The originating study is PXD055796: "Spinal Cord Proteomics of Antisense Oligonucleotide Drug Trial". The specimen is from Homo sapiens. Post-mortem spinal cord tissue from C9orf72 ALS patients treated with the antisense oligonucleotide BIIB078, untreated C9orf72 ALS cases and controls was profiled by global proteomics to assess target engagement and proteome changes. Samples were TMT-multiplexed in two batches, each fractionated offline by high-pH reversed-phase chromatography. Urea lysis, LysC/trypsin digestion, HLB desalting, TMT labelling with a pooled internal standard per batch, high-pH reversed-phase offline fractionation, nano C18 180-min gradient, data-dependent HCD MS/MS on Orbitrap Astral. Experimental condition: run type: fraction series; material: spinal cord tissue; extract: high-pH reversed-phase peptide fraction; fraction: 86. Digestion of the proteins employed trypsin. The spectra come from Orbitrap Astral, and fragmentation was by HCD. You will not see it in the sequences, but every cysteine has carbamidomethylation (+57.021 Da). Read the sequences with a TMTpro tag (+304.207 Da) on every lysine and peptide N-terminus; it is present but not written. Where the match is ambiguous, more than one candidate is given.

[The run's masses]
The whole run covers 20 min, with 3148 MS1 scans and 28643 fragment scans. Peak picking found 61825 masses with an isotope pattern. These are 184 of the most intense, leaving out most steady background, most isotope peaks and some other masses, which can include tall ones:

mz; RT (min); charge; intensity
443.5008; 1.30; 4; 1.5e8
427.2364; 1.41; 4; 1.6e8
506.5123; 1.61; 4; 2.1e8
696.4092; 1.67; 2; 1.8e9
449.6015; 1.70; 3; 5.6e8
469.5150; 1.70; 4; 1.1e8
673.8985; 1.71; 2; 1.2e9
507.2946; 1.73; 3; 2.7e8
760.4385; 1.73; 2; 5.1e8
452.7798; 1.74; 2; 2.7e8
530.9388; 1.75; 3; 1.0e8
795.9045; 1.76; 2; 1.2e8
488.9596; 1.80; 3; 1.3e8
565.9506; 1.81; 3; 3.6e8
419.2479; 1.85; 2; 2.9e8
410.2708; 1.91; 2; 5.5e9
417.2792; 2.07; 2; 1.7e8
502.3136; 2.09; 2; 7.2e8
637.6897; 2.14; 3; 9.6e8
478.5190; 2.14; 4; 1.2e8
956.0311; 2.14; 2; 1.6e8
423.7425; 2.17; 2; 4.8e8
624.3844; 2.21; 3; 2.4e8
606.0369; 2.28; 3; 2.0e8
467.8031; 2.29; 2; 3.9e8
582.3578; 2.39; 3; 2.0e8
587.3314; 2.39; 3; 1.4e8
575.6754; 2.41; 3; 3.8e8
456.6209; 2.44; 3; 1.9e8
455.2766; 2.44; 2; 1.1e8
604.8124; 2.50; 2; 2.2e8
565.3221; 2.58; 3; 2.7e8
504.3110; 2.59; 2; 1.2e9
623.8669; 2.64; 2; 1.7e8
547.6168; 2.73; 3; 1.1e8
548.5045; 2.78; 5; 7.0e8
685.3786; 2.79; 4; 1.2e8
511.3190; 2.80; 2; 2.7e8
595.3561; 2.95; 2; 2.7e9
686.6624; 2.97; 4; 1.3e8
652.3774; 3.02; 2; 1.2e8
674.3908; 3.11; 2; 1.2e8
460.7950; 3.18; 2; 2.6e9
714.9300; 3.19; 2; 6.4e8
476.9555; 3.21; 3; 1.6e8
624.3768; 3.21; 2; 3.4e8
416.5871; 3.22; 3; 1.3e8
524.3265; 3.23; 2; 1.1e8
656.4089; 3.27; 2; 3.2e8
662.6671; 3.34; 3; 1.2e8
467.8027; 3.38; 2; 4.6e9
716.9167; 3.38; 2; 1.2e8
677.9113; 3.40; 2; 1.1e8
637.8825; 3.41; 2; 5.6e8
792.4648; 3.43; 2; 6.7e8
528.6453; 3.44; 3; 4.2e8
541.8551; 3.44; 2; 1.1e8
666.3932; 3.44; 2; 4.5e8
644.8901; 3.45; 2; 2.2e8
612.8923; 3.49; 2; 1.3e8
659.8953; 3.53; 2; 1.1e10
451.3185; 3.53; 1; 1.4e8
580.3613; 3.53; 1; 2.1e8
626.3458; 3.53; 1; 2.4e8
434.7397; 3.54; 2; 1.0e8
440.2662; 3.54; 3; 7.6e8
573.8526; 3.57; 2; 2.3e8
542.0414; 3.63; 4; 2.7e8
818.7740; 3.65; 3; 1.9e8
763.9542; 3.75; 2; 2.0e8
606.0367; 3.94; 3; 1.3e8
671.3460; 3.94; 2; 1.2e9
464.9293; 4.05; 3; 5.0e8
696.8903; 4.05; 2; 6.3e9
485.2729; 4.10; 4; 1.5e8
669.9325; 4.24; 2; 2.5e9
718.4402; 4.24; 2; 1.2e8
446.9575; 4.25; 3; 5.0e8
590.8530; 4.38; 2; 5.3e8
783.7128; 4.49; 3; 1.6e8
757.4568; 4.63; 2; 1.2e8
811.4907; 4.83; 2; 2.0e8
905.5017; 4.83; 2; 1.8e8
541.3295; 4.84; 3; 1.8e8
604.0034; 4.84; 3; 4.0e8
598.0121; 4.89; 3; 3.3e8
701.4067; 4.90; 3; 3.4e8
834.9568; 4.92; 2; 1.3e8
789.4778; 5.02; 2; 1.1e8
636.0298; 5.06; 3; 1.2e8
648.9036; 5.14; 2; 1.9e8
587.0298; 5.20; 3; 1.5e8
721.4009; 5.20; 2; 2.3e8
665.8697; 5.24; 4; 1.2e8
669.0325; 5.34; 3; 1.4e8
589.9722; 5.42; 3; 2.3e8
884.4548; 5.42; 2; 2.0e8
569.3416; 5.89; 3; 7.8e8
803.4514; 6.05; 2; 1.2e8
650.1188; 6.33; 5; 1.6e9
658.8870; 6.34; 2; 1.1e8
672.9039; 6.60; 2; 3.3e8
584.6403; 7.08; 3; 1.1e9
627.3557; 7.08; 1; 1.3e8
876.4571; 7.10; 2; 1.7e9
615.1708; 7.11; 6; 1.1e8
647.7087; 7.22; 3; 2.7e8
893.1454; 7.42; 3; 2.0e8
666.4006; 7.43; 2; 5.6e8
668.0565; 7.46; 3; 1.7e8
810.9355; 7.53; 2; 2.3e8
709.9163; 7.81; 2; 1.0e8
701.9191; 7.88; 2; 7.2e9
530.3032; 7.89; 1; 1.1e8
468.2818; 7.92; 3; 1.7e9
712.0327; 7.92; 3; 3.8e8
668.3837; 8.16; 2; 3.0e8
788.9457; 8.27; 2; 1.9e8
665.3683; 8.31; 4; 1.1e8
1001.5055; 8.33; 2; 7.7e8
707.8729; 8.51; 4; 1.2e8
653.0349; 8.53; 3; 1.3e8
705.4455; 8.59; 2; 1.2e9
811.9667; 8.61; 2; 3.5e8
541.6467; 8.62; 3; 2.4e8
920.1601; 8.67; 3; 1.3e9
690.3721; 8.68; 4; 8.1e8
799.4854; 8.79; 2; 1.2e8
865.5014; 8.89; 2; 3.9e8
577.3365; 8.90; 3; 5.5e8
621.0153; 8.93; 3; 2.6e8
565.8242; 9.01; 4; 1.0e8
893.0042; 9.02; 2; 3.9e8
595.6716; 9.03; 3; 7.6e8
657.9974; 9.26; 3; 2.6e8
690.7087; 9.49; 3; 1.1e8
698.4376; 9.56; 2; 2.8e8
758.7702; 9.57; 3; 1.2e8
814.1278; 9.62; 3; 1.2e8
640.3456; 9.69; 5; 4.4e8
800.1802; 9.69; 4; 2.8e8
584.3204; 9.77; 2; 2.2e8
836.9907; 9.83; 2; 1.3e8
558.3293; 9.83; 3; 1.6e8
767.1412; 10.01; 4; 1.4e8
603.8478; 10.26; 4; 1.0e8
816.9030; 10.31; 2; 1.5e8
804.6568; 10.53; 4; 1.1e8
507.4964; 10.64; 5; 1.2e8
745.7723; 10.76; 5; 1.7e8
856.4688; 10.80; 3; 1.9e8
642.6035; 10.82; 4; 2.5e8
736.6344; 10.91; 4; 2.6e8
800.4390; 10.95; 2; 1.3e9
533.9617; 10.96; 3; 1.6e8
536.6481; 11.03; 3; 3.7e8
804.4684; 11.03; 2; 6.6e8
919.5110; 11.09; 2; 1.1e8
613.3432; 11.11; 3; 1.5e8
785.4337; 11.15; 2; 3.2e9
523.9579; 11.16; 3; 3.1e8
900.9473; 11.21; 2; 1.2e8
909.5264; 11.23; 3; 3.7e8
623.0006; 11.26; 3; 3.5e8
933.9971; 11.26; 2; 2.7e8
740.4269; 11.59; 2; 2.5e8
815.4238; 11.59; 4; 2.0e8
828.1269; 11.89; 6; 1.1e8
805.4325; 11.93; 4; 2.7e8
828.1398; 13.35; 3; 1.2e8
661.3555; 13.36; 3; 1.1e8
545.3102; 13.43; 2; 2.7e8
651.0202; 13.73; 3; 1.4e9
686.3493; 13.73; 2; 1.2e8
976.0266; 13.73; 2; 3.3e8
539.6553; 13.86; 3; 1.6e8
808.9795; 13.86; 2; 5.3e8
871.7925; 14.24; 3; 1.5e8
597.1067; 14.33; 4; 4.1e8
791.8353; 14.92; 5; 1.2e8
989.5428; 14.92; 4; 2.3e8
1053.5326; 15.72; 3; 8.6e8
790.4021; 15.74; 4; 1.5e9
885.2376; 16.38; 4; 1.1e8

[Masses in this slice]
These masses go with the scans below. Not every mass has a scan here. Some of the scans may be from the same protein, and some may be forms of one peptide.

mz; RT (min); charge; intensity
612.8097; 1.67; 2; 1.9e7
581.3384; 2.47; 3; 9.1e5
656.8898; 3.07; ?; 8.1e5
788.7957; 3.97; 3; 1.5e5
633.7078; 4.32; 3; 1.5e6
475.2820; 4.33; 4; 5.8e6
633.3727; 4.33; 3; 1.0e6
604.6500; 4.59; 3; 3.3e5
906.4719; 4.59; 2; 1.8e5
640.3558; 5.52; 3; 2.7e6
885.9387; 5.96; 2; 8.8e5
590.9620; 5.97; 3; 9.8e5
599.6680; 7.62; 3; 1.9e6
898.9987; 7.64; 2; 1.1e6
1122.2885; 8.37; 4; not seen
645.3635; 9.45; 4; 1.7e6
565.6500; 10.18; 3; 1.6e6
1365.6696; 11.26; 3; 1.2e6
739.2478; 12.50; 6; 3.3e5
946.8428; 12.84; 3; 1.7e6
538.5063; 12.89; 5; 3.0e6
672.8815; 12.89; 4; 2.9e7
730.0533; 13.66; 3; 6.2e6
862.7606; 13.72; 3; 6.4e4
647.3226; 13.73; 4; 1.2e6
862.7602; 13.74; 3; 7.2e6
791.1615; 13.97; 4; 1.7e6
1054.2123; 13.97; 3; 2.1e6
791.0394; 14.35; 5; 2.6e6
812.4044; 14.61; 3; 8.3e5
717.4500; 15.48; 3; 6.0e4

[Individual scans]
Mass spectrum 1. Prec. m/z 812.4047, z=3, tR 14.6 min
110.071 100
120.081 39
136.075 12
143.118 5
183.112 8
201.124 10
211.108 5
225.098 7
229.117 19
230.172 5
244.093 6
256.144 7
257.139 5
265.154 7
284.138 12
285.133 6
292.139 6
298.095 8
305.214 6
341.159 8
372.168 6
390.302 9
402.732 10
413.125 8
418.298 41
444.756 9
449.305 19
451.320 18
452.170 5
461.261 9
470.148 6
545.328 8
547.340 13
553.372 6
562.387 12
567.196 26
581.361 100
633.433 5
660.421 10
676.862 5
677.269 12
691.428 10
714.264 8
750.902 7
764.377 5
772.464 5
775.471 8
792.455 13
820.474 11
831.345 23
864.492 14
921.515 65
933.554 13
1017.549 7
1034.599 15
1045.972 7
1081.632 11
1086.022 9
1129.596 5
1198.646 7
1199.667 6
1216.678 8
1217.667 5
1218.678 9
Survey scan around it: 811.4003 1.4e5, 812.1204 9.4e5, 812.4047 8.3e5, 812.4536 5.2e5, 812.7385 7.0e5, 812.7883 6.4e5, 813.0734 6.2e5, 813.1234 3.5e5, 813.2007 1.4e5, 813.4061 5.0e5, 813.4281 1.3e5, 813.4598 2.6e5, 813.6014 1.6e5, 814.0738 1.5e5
Putative IDs:
1) LYPWGIVEVENPGHCDFV	90%
Assignments: b2 = 581.36, imm H = 110.07, b5 = 921.52, b1 = 418.30, imm F = 120.08, PGHCD internal = 567.20, y7 = 831.35, VE internal = 229.12, b6 = 1034.60, b4 = 864.49, y5 = 677.27, imm Y = 136.08, PW internal = 284.14, VE-CO internal = 201.12, a1 = 390.30, b16++ = 1086.02, PGHCDF internal = 714.26, PWG internal = 341.16, HCD internal = 413.13, HC internal = 298.10, PW-CO internal = 256.14, y2 = 265.15, PGH internal = 292.14, GHCD internal = 470.15, a2 = 553.37, intact tag = 305.21, EN internal = 244.09, PGHC internal = 452.17, VE-H2O internal = 211.11

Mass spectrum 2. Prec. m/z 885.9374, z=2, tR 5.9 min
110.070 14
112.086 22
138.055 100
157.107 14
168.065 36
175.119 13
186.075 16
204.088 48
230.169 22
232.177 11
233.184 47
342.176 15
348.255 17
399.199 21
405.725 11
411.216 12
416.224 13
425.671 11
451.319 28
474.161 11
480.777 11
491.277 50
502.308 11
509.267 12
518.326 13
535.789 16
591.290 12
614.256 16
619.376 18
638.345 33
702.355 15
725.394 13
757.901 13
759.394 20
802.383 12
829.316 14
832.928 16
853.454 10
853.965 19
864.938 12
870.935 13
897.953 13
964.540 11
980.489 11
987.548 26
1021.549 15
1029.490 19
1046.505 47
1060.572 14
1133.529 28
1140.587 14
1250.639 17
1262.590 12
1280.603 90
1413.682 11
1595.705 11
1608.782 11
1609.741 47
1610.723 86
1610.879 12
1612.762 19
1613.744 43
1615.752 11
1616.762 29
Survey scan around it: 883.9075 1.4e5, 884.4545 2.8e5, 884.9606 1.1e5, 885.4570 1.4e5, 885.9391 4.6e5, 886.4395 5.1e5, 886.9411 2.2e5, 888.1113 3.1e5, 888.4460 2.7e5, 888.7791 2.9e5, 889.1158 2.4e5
Putative IDs:
1) ADFSPFGNSQGPSR	99%
Assignments: y12 = 1280.60, b2 = 491.28, y10 = 1046.51, b3 = 638.35, y11 = 1133.53, imm R-NH3 = 112.09, y4-NH3 = 399.20, a1 = 348.26, y3-NH3 = 342.18, y1-H2O = 157.11, y1 = 175.12, y4 = 416.22, y8 = 802.38, y12-H2O = 1262.59

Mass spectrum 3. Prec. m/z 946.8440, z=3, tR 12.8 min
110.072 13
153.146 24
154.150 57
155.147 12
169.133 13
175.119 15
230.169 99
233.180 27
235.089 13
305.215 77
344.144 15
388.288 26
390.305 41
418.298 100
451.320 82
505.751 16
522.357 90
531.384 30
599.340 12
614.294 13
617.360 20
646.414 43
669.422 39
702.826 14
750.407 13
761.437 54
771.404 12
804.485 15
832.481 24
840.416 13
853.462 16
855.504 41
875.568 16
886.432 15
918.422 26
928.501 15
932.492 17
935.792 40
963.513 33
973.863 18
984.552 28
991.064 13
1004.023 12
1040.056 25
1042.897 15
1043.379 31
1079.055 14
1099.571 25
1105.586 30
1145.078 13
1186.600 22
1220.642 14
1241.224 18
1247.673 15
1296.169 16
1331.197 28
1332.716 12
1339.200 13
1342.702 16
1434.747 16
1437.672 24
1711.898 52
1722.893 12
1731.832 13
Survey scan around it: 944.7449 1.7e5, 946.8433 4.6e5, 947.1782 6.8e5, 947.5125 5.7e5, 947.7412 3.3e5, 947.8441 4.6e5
Putative IDs:
1) LLDDAMAADKSDEWFAK	99%
Assignments: b1 = 418.30, y2 = 522.36, y1 = 451.32, intact tag = 305.22, b4 = 761.44, b3 = 646.41, y4 = 855.50, a1 = 390.31, y3 = 669.42, b6 = 963.51, b2 = 531.38, b8 = 1105.59, y5 = 984.55, y6 = 1099.57, b5 = 832.48, y7 = 1186.60, LDD internal = 344.14, y12++ = 1004.02, b11-NH3 = 1722.89

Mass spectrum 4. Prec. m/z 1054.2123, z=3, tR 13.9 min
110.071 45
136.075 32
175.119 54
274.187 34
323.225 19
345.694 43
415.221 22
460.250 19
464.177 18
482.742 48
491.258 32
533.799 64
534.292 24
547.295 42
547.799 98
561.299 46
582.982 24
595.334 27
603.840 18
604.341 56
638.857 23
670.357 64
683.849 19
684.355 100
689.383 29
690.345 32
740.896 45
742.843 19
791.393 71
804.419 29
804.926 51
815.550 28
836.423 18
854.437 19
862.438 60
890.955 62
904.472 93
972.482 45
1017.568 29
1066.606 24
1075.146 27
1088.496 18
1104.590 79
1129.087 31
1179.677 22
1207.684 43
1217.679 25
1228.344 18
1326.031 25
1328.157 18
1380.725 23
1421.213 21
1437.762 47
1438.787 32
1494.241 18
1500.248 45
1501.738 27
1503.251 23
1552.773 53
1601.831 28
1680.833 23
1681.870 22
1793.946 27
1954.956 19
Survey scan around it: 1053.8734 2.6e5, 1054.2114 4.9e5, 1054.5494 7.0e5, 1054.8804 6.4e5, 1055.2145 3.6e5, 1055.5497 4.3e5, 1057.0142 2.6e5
Putative IDs:
1) RNDYQLICIQDGYLSLLTETGEVR	99%
Assignments: b8++ = 684.36, b6++ = 547.80, y8 = 904.47, y10 = 1104.59, y7 = 791.39, b12++ = 890.96, b11++ = 862.44, b7++ = 604.34, y1 = 175.12, y14 = 1552.77, b10++ = 804.93, b5-NH3++ = 482.74, y13 = 1437.76, y5 = 561.30, b13++ = 972.48, b9++ = 740.90, b3++ = 345.69, b7 = 1207.68, y2 = 274.19, b5++ = 491.26, y6 = 690.35, imm Y = 136.08, b16++ = 1129.09, y9 = 1017.57, b7-H2O++ = 595.33, y16 = 1793.95, y11 = 1217.68, y12 = 1380.73, y15 = 1680.83, a7 = 1179.68, y4 = 460.25, QDGY internal = 464.18, b4-NH3 = 836.42

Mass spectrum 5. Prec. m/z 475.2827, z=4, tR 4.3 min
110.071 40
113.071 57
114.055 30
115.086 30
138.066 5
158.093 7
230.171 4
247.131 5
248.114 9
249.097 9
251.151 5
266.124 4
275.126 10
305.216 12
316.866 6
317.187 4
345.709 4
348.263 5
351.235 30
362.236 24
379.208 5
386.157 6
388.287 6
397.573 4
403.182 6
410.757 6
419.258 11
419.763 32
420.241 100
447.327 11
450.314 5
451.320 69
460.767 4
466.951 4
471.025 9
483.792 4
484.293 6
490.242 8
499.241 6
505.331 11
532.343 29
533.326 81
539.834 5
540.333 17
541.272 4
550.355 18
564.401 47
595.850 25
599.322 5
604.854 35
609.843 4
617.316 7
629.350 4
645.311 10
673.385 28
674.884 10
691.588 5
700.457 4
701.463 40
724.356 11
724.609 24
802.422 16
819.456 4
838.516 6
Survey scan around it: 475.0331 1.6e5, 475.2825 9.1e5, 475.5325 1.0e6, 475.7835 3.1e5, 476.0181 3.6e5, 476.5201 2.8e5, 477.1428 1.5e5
Putative IDs:
1) DLR(+0.98)EIQHHLK	90%
Assignments: b1 = 420.24, b2 = 533.33, y1 = 451.32, y2 = 564.40, imm H = 110.07, y3 = 701.46, y7++ = 604.85, y4++ = 419.76, y3++ = 351.24, b3-NH3 = 673.39, y7-H2O++ = 595.85, y6++ = 540.33, b4-NH3 = 802.42, intact tag = 305.22, a2 = 505.33, HH internal = 275.13, y8-NH3++ = 674.88, prec-NH3++++ = 471.03, y4 = 838.52, QHH internal = 403.18, b7++ = 599.32, IQH internal = 379.21, HH-CO internal = 247.13, HL internal = 251.15, QH internal = 266.12, y5++ = 483.79, b4 = 819.46, b3++ = 345.71

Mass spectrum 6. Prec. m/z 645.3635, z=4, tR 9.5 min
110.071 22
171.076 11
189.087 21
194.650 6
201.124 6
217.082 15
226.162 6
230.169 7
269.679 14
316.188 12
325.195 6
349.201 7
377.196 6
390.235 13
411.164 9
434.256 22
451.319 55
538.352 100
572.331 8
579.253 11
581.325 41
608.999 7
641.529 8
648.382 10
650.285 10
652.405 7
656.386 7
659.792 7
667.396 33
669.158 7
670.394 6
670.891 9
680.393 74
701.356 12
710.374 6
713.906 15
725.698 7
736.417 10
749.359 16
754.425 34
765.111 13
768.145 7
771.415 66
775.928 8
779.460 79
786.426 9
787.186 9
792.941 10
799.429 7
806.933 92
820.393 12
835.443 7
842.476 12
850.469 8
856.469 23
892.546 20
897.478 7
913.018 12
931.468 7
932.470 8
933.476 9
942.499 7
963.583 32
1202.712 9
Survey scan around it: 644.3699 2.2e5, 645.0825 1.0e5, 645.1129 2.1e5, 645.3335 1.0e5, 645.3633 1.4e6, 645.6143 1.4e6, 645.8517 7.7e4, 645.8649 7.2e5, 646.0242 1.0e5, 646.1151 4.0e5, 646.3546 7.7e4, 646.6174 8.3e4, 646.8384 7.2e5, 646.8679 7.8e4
Putative IDs:
1) EFVVIAPAAHSDAVLSESK	99%
Assignments: y2 = 538.35, b13++ = 806.93, b4 = 779.46, b3 = 680.39, b12++ = 771.42, y1 = 451.32, b2 = 581.33, y4 = 754.43, y3 = 667.40, b6 = 963.58, b14++ = 856.47, b1 = 434.26, imm H = 110.07, SE-CO internal = 189.09, b5 = 892.55, b11++ = 713.91, SE internal = 217.08, y2++ = 269.68, b15++ = 913.02, PAAHSD internal = 579.25, y4-H2O = 736.42, b9 = 1202.71, b10++ isotope = 670.89, AHSD internal = 411.16, a3 = 652.41, y13-H2O++ = 799.43, y14-NH3++ = 835.44, LS internal = 201.12, y3-H2O++ = 325.20, y1++ = 226.16, PAAH internal = 377.20, b10++ = 670.39

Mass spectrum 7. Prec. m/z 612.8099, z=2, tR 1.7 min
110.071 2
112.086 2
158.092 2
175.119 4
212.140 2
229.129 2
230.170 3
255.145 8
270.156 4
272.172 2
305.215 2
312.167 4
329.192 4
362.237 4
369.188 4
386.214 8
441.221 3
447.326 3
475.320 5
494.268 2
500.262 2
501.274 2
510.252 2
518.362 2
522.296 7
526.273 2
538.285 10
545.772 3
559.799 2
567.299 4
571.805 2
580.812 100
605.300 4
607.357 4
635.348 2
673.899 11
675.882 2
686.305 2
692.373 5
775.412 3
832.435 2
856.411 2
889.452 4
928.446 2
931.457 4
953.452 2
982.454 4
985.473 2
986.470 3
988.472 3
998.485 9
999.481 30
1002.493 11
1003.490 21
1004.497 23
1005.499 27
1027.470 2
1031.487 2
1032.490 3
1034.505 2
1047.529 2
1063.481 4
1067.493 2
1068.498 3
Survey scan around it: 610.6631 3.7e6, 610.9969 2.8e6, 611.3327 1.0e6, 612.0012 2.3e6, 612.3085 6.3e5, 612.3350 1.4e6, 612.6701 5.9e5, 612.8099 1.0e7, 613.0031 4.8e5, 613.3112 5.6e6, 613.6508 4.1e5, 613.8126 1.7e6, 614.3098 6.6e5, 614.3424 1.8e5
Putative IDs:
1) GLCGM(+15.99)GGPR	99%
Assignments: prec-CH4SO++ = 580.81, y2-NH3 = 255.15, y4 = 386.21, b4 = 692.37, b2 = 475.32, b7-CH4SO = 889.45, y4-NH3 = 369.19, y3 = 329.19, y1 = 175.12, a3 = 607.36, b1 = 362.24, y3-NH3 = 312.17, b5-CH4SO = 775.41, a2 = 447.33, b8-H2O = 1032.49, y2 = 272.17, b3 = 635.35, y7-CH4SO = 686.31, intact tag = 305.22, imm R-NH3 = 112.09, b6-CH4SO = 832.44, b7 = 953.45, y6-CH4SO = 526.27, y1-NH3 = 158.09

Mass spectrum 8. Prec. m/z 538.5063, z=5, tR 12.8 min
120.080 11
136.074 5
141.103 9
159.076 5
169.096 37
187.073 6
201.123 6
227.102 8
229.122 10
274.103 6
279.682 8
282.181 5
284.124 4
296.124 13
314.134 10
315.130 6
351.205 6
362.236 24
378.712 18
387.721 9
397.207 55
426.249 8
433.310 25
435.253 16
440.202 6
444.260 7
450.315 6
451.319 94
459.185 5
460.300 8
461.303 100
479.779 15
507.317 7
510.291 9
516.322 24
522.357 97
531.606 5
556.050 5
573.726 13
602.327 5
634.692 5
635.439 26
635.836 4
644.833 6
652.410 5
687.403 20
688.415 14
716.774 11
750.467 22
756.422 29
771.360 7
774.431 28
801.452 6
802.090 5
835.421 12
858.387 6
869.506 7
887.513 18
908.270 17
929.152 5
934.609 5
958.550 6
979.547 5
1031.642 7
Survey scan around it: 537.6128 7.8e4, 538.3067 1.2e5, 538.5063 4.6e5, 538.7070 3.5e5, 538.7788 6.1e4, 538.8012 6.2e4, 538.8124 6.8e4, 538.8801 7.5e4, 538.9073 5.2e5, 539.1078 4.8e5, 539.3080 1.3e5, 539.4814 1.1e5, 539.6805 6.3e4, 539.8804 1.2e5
Putative IDs:
1) GVPESLASGEGAGAGLPALDLAK	99%
Assignments: b2 = 461.30, y2 = 522.36, y1 = 451.32, PALD internal = 397.21, PA internal = 169.10, b5-H2O = 756.42, b5 = 774.43, y3 = 635.44, a2 = 433.31, b1 = 362.24, y7++ = 516.32, y4 = 750.47, b4 = 687.40, b6 = 887.51, PES-H2O internal = 296.12, PES internal = 314.13, PA-CO internal = 141.10, PALDL internal = 510.29, PE internal = 227.10, y7-H2O++ = 507.32, y7 = 1031.64, b6-H2O = 869.51, GE internal = 187.07, SL internal = 201.12, SGE internal = 274.10, b7 = 958.55, GEGA internal = 315.13, AS internal = 159.08, LPA internal = 282.18

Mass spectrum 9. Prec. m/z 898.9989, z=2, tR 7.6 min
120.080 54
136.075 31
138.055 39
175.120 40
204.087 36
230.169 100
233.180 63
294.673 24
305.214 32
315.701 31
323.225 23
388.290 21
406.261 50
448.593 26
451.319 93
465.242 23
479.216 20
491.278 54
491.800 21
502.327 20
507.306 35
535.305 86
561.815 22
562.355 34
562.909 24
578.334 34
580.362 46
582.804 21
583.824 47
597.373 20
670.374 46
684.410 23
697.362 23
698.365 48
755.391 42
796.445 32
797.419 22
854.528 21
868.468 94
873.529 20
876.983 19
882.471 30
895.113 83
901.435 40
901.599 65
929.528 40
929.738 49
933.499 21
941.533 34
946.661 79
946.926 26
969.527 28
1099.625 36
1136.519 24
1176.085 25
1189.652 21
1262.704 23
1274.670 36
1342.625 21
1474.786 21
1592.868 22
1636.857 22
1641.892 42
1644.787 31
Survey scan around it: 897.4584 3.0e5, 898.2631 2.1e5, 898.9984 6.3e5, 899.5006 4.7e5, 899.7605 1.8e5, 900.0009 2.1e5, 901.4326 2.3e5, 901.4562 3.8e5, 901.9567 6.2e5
Putative IDs:
1) TEYGLTFTEK	99%
Assignments: b5 = 868.47, y1 = 451.32, b2 = 535.31, imm F = 120.08, b1 = 406.26, b3 = 698.37, a3 = 670.37, y2 = 580.36, b4 = 755.39, y5 = 929.53, y7 = 1099.63, a2 = 507.31, y2-H2O = 562.36, intact tag = 305.21, imm Y = 136.08, b6 = 969.53, y8 = 1262.70, TFTE internal = 479.22

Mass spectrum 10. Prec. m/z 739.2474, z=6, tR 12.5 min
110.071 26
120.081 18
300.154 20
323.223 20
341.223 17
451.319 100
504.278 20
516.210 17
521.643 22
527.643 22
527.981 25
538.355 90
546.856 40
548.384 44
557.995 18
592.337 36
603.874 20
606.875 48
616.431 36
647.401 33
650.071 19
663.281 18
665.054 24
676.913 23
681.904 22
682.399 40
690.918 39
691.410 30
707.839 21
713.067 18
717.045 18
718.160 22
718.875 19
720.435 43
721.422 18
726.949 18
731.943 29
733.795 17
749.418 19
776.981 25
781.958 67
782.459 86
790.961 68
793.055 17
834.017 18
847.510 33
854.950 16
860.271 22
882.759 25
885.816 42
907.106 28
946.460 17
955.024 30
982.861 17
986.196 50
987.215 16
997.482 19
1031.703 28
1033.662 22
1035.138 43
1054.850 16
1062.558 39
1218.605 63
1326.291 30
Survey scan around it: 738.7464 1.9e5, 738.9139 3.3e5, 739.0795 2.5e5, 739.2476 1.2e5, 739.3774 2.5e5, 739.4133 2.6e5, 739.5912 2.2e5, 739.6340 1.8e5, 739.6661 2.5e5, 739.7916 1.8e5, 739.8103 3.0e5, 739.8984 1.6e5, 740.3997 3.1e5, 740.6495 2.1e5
Putative IDs:
1) KVQGAGGSSVTLVAEVNVSQTVDADRLDLEELSK at M+3	60%
Assignments: y1 = 451.32, y2 = 538.36, b11-NH3++ = 782.46, b11++ = 790.96, b11-H2O++ = 781.96, b5++ = 546.86, b9-NH3++ = 682.40, b9++ = 690.92, b8++ = 647.40, b12++ = 847.51, b10-NH3++ = 731.94, b9-H2O++ = 681.90, VAE internal = 300.15, b7++ = 603.87

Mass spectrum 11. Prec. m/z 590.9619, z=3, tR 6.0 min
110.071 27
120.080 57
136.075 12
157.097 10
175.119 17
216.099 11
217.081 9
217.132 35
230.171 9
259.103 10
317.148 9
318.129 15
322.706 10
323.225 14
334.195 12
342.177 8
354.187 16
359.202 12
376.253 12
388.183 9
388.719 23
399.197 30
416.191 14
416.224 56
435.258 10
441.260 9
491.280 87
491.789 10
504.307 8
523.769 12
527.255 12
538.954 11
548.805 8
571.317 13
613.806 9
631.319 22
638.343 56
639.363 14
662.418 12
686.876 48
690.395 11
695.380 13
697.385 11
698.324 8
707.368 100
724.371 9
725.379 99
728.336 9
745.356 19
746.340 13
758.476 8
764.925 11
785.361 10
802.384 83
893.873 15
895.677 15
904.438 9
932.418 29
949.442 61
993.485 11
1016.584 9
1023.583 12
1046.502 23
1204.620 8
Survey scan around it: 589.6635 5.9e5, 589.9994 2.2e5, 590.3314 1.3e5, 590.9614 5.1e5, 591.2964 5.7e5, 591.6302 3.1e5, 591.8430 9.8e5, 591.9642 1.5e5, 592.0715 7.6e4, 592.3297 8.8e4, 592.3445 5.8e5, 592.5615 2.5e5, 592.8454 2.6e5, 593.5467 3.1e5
The same neutral mass as scan 2, at another charge and at about the same time. The peaks in common include that scan's b2, b3, y1, y4, y8 and y10.
Putative IDs:
1) ADFSPFGNSQGPSR	99%
Assignments: b4-H2O = 707.37, b4 = 725.38, b2 = 491.28, y8 = 802.38, y9 = 949.44, imm F = 120.08, b3 = 638.34, y4 = 416.22, y4-NH3 = 399.20, y9-NH3 = 932.42, y10 = 1046.50, y6 = 631.32, y7 = 745.36, y1 = 175.12, PFGN internal = 416.19, b1 = 376.25, y5-NH3 = 527.26, y3 = 359.20, a4 = 697.39, SQ internal = 216.10, GNS internal = 259.10, y8-NH3 = 785.36, y7-NH3 = 728.34, y13++ = 698.32, y3-NH3 = 342.18

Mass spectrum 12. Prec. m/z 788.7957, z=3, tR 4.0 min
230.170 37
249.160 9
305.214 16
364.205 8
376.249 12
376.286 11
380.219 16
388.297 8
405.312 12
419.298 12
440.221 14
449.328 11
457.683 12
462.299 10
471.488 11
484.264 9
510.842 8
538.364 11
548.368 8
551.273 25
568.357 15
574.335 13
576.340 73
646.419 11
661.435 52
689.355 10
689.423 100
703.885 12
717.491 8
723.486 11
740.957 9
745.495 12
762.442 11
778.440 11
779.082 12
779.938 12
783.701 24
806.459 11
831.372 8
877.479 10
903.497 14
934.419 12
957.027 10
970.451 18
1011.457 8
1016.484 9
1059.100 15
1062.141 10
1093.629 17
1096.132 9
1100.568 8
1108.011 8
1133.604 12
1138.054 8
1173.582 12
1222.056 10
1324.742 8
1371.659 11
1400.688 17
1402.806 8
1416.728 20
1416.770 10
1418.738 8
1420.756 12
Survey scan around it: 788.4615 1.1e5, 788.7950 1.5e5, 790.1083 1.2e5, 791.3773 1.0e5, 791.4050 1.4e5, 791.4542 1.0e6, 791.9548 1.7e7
Putative IDs:
1) ADTLTPPEVDHKK at M+1	60%
Assignments: intact tag = 305.21, y4++ = 568.36, b6 = 903.50, b1 = 376.25, b5 = 806.46, b12++ = 957.03, y3++ = 510.84

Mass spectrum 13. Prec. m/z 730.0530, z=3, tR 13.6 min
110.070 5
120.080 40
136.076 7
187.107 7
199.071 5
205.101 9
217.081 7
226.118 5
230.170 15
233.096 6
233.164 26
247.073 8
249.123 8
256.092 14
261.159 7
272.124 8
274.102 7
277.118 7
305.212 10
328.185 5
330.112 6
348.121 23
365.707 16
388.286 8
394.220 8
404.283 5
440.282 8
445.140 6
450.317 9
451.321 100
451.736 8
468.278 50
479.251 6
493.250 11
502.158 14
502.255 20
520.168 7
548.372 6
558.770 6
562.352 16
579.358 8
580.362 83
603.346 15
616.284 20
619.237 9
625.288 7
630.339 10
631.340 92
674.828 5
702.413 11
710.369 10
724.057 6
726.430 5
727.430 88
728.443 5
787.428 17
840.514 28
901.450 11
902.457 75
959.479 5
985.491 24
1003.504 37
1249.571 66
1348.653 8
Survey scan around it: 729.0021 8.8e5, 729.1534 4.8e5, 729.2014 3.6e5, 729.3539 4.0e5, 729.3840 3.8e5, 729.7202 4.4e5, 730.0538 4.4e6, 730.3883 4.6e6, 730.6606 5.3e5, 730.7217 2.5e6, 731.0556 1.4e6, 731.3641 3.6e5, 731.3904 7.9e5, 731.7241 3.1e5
Putative IDs:
1) YYVGDTMDVLFEK	99%
Assignments: y1 = 451.32, b2 = 631.34, y3 = 727.43, y2 = 580.36, b5 = 902.46, b8 = 1249.57, b1 = 468.28, imm F = 120.08, b6 = 1003.50, y4 = 840.51, LF-CO internal = 233.16, b6-H2O = 985.49, DTM internal = 348.12, b4 = 787.43, y2-H2O = 562.35, a2 = 603.35, GDT-H2O internal = 256.09, a3 = 702.41, intact tag = 305.21, TM-CO internal = 205.10, FE-CO internal = 249.12, VGD internal = 272.12, a1 = 440.28, MD internal = 247.07, FE internal = 277.12, imm Y = 136.08, GDT internal = 274.10, DT internal = 217.08, LF internal = 261.16, prec-H2O+++ = 724.06, DTM-H2O internal = 330.11, TM internal = 233.10, DVL internal = 328.19, DT-H2O internal = 199.07

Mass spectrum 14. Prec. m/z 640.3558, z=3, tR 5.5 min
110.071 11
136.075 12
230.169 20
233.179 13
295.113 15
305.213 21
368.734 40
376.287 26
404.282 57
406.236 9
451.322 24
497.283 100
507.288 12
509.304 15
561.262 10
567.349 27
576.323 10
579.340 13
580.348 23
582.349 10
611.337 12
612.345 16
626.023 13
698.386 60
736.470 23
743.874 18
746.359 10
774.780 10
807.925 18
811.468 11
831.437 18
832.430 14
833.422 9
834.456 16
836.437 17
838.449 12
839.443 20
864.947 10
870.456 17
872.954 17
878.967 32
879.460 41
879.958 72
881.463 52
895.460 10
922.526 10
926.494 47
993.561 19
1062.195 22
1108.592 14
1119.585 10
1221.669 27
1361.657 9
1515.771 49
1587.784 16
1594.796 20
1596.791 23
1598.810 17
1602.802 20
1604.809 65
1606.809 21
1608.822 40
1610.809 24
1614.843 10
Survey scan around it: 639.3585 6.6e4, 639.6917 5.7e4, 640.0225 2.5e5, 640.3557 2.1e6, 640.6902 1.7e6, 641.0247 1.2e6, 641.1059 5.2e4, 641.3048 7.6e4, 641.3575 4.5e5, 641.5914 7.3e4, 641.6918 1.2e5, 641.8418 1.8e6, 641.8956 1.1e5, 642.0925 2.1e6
Putative IDs:
1) VYMIDAADREK	99%
Assignments: y6++ = 497.28, b3 = 698.39, b1 = 404.28, y10 = 1515.77, b5 = 926.49, y3++ = 368.73, b2 = 567.35, y8 = 1221.67, a1 = 376.29, y1 = 451.32, y3 = 736.47, intact tag = 305.21, y6 = 993.56, y4-NH3 = 834.46, y7 = 1108.59, imm Y = 136.08, y8++ = 611.34, b4 = 811.47, y5 = 922.53

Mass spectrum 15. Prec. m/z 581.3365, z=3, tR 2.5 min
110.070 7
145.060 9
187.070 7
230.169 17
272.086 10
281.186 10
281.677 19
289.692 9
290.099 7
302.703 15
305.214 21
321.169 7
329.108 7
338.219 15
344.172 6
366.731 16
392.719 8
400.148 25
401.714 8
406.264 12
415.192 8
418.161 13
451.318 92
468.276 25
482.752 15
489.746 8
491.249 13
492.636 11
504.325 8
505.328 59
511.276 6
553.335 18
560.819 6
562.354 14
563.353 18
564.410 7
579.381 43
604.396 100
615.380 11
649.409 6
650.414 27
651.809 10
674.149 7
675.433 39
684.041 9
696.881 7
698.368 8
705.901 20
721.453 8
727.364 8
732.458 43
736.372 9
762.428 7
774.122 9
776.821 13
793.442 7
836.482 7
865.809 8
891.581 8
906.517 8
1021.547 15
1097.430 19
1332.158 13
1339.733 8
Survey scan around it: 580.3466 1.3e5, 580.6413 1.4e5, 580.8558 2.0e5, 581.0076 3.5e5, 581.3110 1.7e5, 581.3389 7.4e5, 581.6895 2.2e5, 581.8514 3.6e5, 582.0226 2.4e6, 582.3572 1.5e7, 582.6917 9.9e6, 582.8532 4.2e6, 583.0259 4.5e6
Putative IDs:
1) TVVAGSSDAAQK	99%
Assignments: b3 = 604.40, y1 = 451.32, b2 = 505.33, b5 = 732.46, y2 = 579.38, b4 = 675.43, y3 = 650.41, intact tag = 305.21, y2-NH3++ = 281.68, b8 = 1021.55, y2-NH3 = 562.35, b1 = 406.26, SSD-H2O internal = 272.09, GS internal = 145.06, b7 = 906.52, y4 = 721.45, SSD internal = 290.10, DA internal = 187.07, y5 = 836.48

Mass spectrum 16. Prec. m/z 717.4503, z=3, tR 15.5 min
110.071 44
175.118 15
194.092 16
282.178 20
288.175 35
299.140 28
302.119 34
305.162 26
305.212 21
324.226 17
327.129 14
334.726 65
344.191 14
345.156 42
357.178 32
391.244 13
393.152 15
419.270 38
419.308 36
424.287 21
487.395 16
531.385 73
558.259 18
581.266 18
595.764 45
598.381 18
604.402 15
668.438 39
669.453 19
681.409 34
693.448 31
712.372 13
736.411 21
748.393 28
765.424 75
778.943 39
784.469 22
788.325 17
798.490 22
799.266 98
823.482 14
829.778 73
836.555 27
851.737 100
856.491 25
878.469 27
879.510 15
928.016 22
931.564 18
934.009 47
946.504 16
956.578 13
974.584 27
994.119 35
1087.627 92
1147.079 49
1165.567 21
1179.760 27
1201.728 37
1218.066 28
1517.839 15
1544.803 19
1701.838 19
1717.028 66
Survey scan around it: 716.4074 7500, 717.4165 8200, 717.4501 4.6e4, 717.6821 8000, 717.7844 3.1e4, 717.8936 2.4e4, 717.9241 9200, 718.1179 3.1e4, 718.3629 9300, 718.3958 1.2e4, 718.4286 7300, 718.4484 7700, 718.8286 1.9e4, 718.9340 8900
Putative IDs:
1) LLHPALPLLLGATLTFR	90%
Assignments: y7 = 765.42, b2 = 531.39, b3++ = 334.73, imm H = 110.07, b3 = 668.44, y11 = 1201.73, y7-NH3 = 748.39, y2-NH3 = 305.16, intact tag = 305.21, PAL internal = 282.18, LPL internal = 324.23, y1 = 175.12

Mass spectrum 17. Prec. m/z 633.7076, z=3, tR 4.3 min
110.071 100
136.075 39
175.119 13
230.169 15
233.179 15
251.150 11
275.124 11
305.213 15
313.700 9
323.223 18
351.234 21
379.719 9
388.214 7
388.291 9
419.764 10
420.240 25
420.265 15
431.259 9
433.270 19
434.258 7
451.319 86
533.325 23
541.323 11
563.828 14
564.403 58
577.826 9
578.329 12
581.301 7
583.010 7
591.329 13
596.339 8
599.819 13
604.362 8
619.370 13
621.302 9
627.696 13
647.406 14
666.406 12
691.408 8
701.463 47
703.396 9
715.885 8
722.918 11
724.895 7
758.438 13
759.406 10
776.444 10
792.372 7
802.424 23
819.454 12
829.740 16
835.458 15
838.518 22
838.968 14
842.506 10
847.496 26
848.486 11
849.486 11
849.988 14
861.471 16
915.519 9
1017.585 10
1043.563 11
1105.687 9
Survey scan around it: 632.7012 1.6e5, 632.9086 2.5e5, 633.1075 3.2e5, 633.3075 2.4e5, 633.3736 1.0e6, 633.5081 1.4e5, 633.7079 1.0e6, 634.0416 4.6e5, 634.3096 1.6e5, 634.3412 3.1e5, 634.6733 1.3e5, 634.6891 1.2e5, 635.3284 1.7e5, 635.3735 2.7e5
Putative IDs:
1) DLREIQ(+0.98)HHLK at M+1	90%
Assignments: imm H = 110.07, y1 = 451.32, y2 = 564.40, y3 = 701.46, b1 = 420.24, b2 = 533.33, y4 = 838.52, y3++ = 351.23, intact tag = 305.21, y4++ isotope = 420.27, prec-NH3+++ = 627.70, HL internal = 251.15, b6-NH3 = 1043.56, HH internal = 275.12, y4++ = 419.76, b9-NH3++ = 715.89, y7-H2O++ = 596.34

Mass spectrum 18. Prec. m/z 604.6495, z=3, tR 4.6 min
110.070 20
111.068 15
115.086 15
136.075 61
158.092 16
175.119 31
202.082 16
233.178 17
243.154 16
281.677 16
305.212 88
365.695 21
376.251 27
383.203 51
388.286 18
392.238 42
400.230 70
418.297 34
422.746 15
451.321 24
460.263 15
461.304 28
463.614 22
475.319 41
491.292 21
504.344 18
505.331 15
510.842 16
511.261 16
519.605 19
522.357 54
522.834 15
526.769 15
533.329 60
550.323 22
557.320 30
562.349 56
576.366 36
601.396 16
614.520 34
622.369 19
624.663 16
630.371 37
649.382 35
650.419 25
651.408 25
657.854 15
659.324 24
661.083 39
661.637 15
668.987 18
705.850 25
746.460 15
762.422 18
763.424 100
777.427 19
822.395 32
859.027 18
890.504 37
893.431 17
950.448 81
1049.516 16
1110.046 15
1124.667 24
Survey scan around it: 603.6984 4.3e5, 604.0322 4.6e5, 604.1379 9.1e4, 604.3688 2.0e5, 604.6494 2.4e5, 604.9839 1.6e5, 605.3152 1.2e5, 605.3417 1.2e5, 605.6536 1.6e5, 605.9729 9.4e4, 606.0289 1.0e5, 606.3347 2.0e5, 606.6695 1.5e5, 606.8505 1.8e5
Putative IDs:
1) AVSSNVGAYMQPGAR	99%
Assignments: b5 = 763.42, intact tag = 305.21, y9 = 950.45, y4 = 400.23, imm Y = 136.08, b3 = 562.35, y4-NH3 = 383.20, b2 = 475.32, b4 = 649.38, y7 = 822.40, y1 = 175.12, b1 = 376.25, y6 = 659.32, y8 = 893.43, y10 = 1049.52, y5-NH3 = 511.26, y1-NH3 = 158.09

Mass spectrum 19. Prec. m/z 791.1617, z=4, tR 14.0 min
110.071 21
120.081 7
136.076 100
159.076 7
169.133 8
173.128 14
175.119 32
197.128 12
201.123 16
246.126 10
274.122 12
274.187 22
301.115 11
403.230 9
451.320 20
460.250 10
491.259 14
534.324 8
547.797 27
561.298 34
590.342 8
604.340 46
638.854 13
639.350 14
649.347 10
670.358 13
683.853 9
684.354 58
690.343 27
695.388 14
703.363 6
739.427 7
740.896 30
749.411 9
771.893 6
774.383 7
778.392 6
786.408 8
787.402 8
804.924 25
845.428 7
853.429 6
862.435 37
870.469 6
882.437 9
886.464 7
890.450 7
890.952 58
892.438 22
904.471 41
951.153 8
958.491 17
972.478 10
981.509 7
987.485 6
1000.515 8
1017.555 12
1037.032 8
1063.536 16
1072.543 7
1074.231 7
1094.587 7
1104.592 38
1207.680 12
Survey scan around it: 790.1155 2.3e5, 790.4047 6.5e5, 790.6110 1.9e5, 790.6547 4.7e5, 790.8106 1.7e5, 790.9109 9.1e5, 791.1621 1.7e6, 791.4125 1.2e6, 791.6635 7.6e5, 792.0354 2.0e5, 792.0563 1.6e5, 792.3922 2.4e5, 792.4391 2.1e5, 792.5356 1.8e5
Putative IDs:
1) RNDYQLICIQDGYLSLLTETGEVR at M+1	99%
Assignments: imm Y = 136.08, b12++ = 890.95, b8++ = 684.35, b7++ = 604.34, y8 = 904.47, y10 = 1104.59, b11++ = 862.44, y5 = 561.30, y1 = 175.12, b9++ = 740.90, b6++ = 547.80, y6 = 690.34, b10++ = 804.92, y2 = 274.19, b15-H2O++ = 1063.54, LS internal = 201.12, LS-CO internal = 173.13, b5++ = 491.26, IC internal = 274.12, b7 = 1207.68, y9 = 1017.56, QDG internal = 301.12, b13++ = 972.48, IC-CO internal = 246.13, y4 = 460.25, b12-NH3++ = 882.44, y3 = 403.23, prec-H2O++++ = 786.41, y8-H2O = 886.46, b15++ = 1072.54, b5 = 981.51, b6 = 1094.59, TG internal = 159.08, b11-H2O++ = 853.43

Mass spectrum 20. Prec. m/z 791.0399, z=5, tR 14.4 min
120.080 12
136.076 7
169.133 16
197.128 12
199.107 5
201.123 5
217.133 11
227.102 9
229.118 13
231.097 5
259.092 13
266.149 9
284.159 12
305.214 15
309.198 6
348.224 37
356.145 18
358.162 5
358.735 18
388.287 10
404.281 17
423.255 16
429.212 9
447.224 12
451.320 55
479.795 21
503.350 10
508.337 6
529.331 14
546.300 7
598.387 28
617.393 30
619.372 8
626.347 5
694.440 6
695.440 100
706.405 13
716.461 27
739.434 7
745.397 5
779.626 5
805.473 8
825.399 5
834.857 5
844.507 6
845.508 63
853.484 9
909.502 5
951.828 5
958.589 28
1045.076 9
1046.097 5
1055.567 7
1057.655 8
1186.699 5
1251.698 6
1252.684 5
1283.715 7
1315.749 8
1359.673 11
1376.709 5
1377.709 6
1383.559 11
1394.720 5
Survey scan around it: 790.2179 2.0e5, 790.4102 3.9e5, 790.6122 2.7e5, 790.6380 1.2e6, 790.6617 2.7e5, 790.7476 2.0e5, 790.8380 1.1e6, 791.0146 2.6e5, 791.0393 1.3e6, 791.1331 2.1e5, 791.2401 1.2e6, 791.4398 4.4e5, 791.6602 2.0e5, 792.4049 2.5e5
Putative IDs:
1) VVNVEIVEEPVSYVSGEKPEEFSVPFK at M+2	99%
Assignments: y3 = 695.44, b5 = 845.51, y1 = 451.32, y3++ = 348.22, b3 = 617.39, b6 = 958.59, y2 = 598.39, b4 = 716.46, EEP internal = 356.15, b1 = 404.28, PV-CO internal = 169.13, intact tag = 305.21, VE internal = 229.12, EE internal = 259.09, SGEK internal = 706.41, imm F = 120.08, PV internal = 197.13, PVSY internal = 447.22, PVS internal = 284.16, b2 = 503.35, PVS-H2O internal = 266.15, EP internal = 227.10, y13++ = 1045.08, b9 = 1315.75, b7 = 1057.66, GEK internal = 619.37, imm Y = 136.08, b18++ = 1283.72, EE-CO internal = 231.10, VE-CO internal = 201.12, b8 = 1186.70, VEE internal = 358.16, EP-CO internal = 199.11

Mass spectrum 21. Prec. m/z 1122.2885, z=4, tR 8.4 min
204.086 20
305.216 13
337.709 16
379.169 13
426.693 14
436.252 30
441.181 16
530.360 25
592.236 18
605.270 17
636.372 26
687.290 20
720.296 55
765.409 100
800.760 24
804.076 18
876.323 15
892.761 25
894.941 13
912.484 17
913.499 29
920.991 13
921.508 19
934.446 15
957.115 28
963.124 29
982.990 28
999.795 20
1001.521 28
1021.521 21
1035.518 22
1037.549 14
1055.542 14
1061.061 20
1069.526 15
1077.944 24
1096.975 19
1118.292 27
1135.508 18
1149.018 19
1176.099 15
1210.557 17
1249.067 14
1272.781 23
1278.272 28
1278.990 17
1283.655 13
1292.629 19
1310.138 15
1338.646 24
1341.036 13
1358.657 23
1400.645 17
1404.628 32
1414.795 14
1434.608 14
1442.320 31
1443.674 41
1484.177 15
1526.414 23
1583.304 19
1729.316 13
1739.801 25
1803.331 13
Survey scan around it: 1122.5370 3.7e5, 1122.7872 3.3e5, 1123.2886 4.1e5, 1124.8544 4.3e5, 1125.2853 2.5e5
Putative IDs:
1) MSLEFPTGDSTQPN(+0.98)GGLSHTGTPKPSGVQMDQPCCR at M+2	70%
2) MSLEFPTGDSTQPNGGLSHTGTPKPSGVQMDQPCCR at M+3	15%
Assignments under the best match: b4 = 765.41, y5 = 720.30, y24++ = 1443.67, b1 = 436.25, b3 = 636.37, y4 = 592.24, b21++ = 1210.56, b5 = 912.48, y12 = 1434.61, y30-H2O++ = 1729.32, intact tag = 305.22

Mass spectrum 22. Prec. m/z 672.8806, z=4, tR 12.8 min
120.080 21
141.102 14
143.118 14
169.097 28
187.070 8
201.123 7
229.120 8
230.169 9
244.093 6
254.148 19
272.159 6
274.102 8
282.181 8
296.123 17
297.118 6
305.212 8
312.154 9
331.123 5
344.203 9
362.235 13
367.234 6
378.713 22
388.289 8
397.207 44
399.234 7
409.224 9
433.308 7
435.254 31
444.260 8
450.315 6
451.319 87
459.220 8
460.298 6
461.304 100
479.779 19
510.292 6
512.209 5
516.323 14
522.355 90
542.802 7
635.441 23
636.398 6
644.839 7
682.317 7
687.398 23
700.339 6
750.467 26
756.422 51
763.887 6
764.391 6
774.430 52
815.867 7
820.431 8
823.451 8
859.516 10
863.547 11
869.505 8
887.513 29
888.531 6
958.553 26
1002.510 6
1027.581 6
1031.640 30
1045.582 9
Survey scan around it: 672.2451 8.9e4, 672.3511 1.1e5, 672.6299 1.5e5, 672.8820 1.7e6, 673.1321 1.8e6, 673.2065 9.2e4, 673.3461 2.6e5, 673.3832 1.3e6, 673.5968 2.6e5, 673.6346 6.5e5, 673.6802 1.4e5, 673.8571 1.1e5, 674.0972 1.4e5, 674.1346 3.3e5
The same neutral mass as scan 8, in a different charge state and at about the same time. Recurring here: scan 8's b6, b7, y1, y2, y3, y4, y7 and y7++.
Putative IDs:
1) GVPESLASGEGAGAGLPALDLAK	99%
Assignments: b2 = 461.30, y2 = 522.36, y1 = 451.32, b5 = 774.43, b5-H2O = 756.42, PALD internal = 397.21, y7 = 1031.64, b6 = 887.51, PA internal = 169.10, y4 = 750.47, b7 = 958.55, b4 = 687.40, y3 = 635.44, SLA-H2O internal = 254.15, PA-CO internal = 141.10, y7++ = 516.32, b1 = 362.24, y5 = 863.55, a6 = 859.52, b8 = 1045.58, SGE internal = 274.10, LPA internal = 282.18, GE internal = 187.07, intact tag = 305.21, b6-H2O = 869.51, LD internal = 229.12, a2 = 433.31, SL internal = 201.12, PALDL internal = 510.29, b8-H2O = 1027.58, GEG internal = 244.09, SLA internal = 272.16, SGEG internal = 331.12

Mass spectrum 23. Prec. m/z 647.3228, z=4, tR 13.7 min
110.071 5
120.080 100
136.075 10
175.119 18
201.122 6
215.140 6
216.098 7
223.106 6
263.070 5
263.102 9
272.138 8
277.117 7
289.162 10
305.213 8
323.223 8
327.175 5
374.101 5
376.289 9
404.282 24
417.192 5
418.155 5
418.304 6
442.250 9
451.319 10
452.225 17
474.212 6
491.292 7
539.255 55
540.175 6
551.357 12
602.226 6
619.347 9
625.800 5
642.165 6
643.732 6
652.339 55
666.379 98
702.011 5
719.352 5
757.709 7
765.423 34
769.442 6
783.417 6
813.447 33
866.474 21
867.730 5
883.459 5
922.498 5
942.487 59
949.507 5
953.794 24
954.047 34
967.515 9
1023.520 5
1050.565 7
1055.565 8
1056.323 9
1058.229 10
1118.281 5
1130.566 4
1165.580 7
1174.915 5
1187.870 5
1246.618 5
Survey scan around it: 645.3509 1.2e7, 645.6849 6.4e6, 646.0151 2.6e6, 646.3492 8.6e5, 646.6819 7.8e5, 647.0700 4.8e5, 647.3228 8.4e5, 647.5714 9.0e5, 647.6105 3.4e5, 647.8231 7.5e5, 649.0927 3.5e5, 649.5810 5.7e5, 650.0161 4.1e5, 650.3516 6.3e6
Putative IDs:
1) VFDFELSSQDM(+15.99)TTLLSYNR	99%
Assignments: imm F = 120.08, b3 = 666.38, b5 = 942.49, y4 = 539.26, y5 = 652.34, y6 = 765.42, b4 = 813.45, b1 = 404.28, y7 = 866.47, y1 = 175.12, y3 = 452.23, b2 = 551.36, imm Y = 136.08, y2 = 289.16, FD internal = 263.10, a1 = 376.29, y8 = 967.52, b6 = 1055.57, intact tag = 305.21, y2-NH3 = 272.14, y10-CH4SO = 1165.58, FE internal = 277.12, SQ internal = 216.10, LS internal = 201.12, TL internal = 215.14, DM(+15.99) internal = 263.07, y8-H2O = 949.51, SSQD internal = 418.16

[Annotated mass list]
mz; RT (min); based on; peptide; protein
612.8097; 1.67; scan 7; GLCGM(+15.99)GGPR; DDAH2
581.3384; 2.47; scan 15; TVVAGSSDAAQK; DDAH2
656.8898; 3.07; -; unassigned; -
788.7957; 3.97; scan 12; ADTLTPPEVDHKK at M+1 (uncertain); SEPTIN4, if the peptide is right
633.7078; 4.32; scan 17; DLREIQ(+0.98)HHLK at M+1; SH3GL2
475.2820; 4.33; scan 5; DLR(+0.98)EIQHHLK; SH3GL2
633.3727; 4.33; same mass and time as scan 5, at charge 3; DLR(+0.98)EIQHHLK; SH3GL2
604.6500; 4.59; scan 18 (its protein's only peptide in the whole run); AVSSNVGAYMQPGAR; TFIP11 (rests on one peptide)
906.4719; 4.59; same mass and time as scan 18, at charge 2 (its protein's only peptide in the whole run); AVSSNVGAYMQPGAR; TFIP11 (rests on one peptide)
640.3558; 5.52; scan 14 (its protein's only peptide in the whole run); VYMIDAADREK; ARL8B (rests on one peptide)
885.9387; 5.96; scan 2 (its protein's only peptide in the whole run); ADFSPFGNSQGPSR; RAB3GAP2 (rests on one peptide)
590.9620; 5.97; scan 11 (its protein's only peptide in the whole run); ADFSPFGNSQGPSR; RAB3GAP2 (rests on one peptide)
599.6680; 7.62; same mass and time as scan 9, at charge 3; TEYGLTFTEK; VDAC1
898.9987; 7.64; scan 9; TEYGLTFTEK; VDAC1
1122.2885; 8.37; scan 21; MSLEFPTGDSTQPN(+0.98)GGLSHTGTPKPSGVQMDQPCCR at M+2 (uncertain); SH3GL2
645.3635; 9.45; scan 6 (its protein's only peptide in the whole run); EFVVIAPAAHSDAVLSESK; RAB3GAP1 (rests on one peptide)
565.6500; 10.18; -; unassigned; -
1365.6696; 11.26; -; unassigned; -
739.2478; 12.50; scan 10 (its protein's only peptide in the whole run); KVQGAGGSSVTLVAEVNVSQTVDADRLDLEELSK at M+3 (uncertain); SYNM, if the peptide is right (rests on one peptide)
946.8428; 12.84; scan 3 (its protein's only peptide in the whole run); LLDDAMAADKSDEWFAK; GLOD4 (rests on one peptide)
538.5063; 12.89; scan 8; GVPESLASGEGAGAGLPALDLAK; DDAH2
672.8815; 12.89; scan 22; GVPESLASGEGAGAGLPALDLAK; DDAH2
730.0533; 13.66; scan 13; YYVGDTMDVLFEK; HAAO
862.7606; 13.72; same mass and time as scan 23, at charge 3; VFDFELSSQDM(+15.99)TTLLSYNR; AKR1B1
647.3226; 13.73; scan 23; VFDFELSSQDM(+15.99)TTLLSYNR; AKR1B1
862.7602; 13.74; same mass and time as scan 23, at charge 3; VFDFELSSQDM(+15.99)TTLLSYNR; AKR1B1
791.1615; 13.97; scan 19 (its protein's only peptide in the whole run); RNDYQLICIQDGYLSLLTETGEVR at M+1; EIF5A2 (rests on one peptide)
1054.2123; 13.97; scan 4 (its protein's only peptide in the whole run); RNDYQLICIQDGYLSLLTETGEVR; EIF5A2 (rests on one peptide)
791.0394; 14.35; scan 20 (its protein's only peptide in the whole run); VVNVEIVEEPVSYVSGEKPEEFSVPFK at M+2; SYNM (rests on one peptide)
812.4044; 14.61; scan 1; LYPWGIVEVENPGHCDFV; SEPTIN4
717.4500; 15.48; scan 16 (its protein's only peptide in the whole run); LLHPALPLLLGATLTFR; TLCD1 (rests on one peptide)

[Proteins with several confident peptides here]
- Scans 5, 17 and 21: 2 peptides of Endophilin-A1 (SH3GL2, Q99962). These scans cover residues 150-159 and 261-296 of its 352 residues.
- Scans 7, 8, 15 and 22: 3 peptides of Putative hydrolase DDAH2 (DDAH2, O95865). These scans cover residues 18-40 and 174-194 of its 285 residues.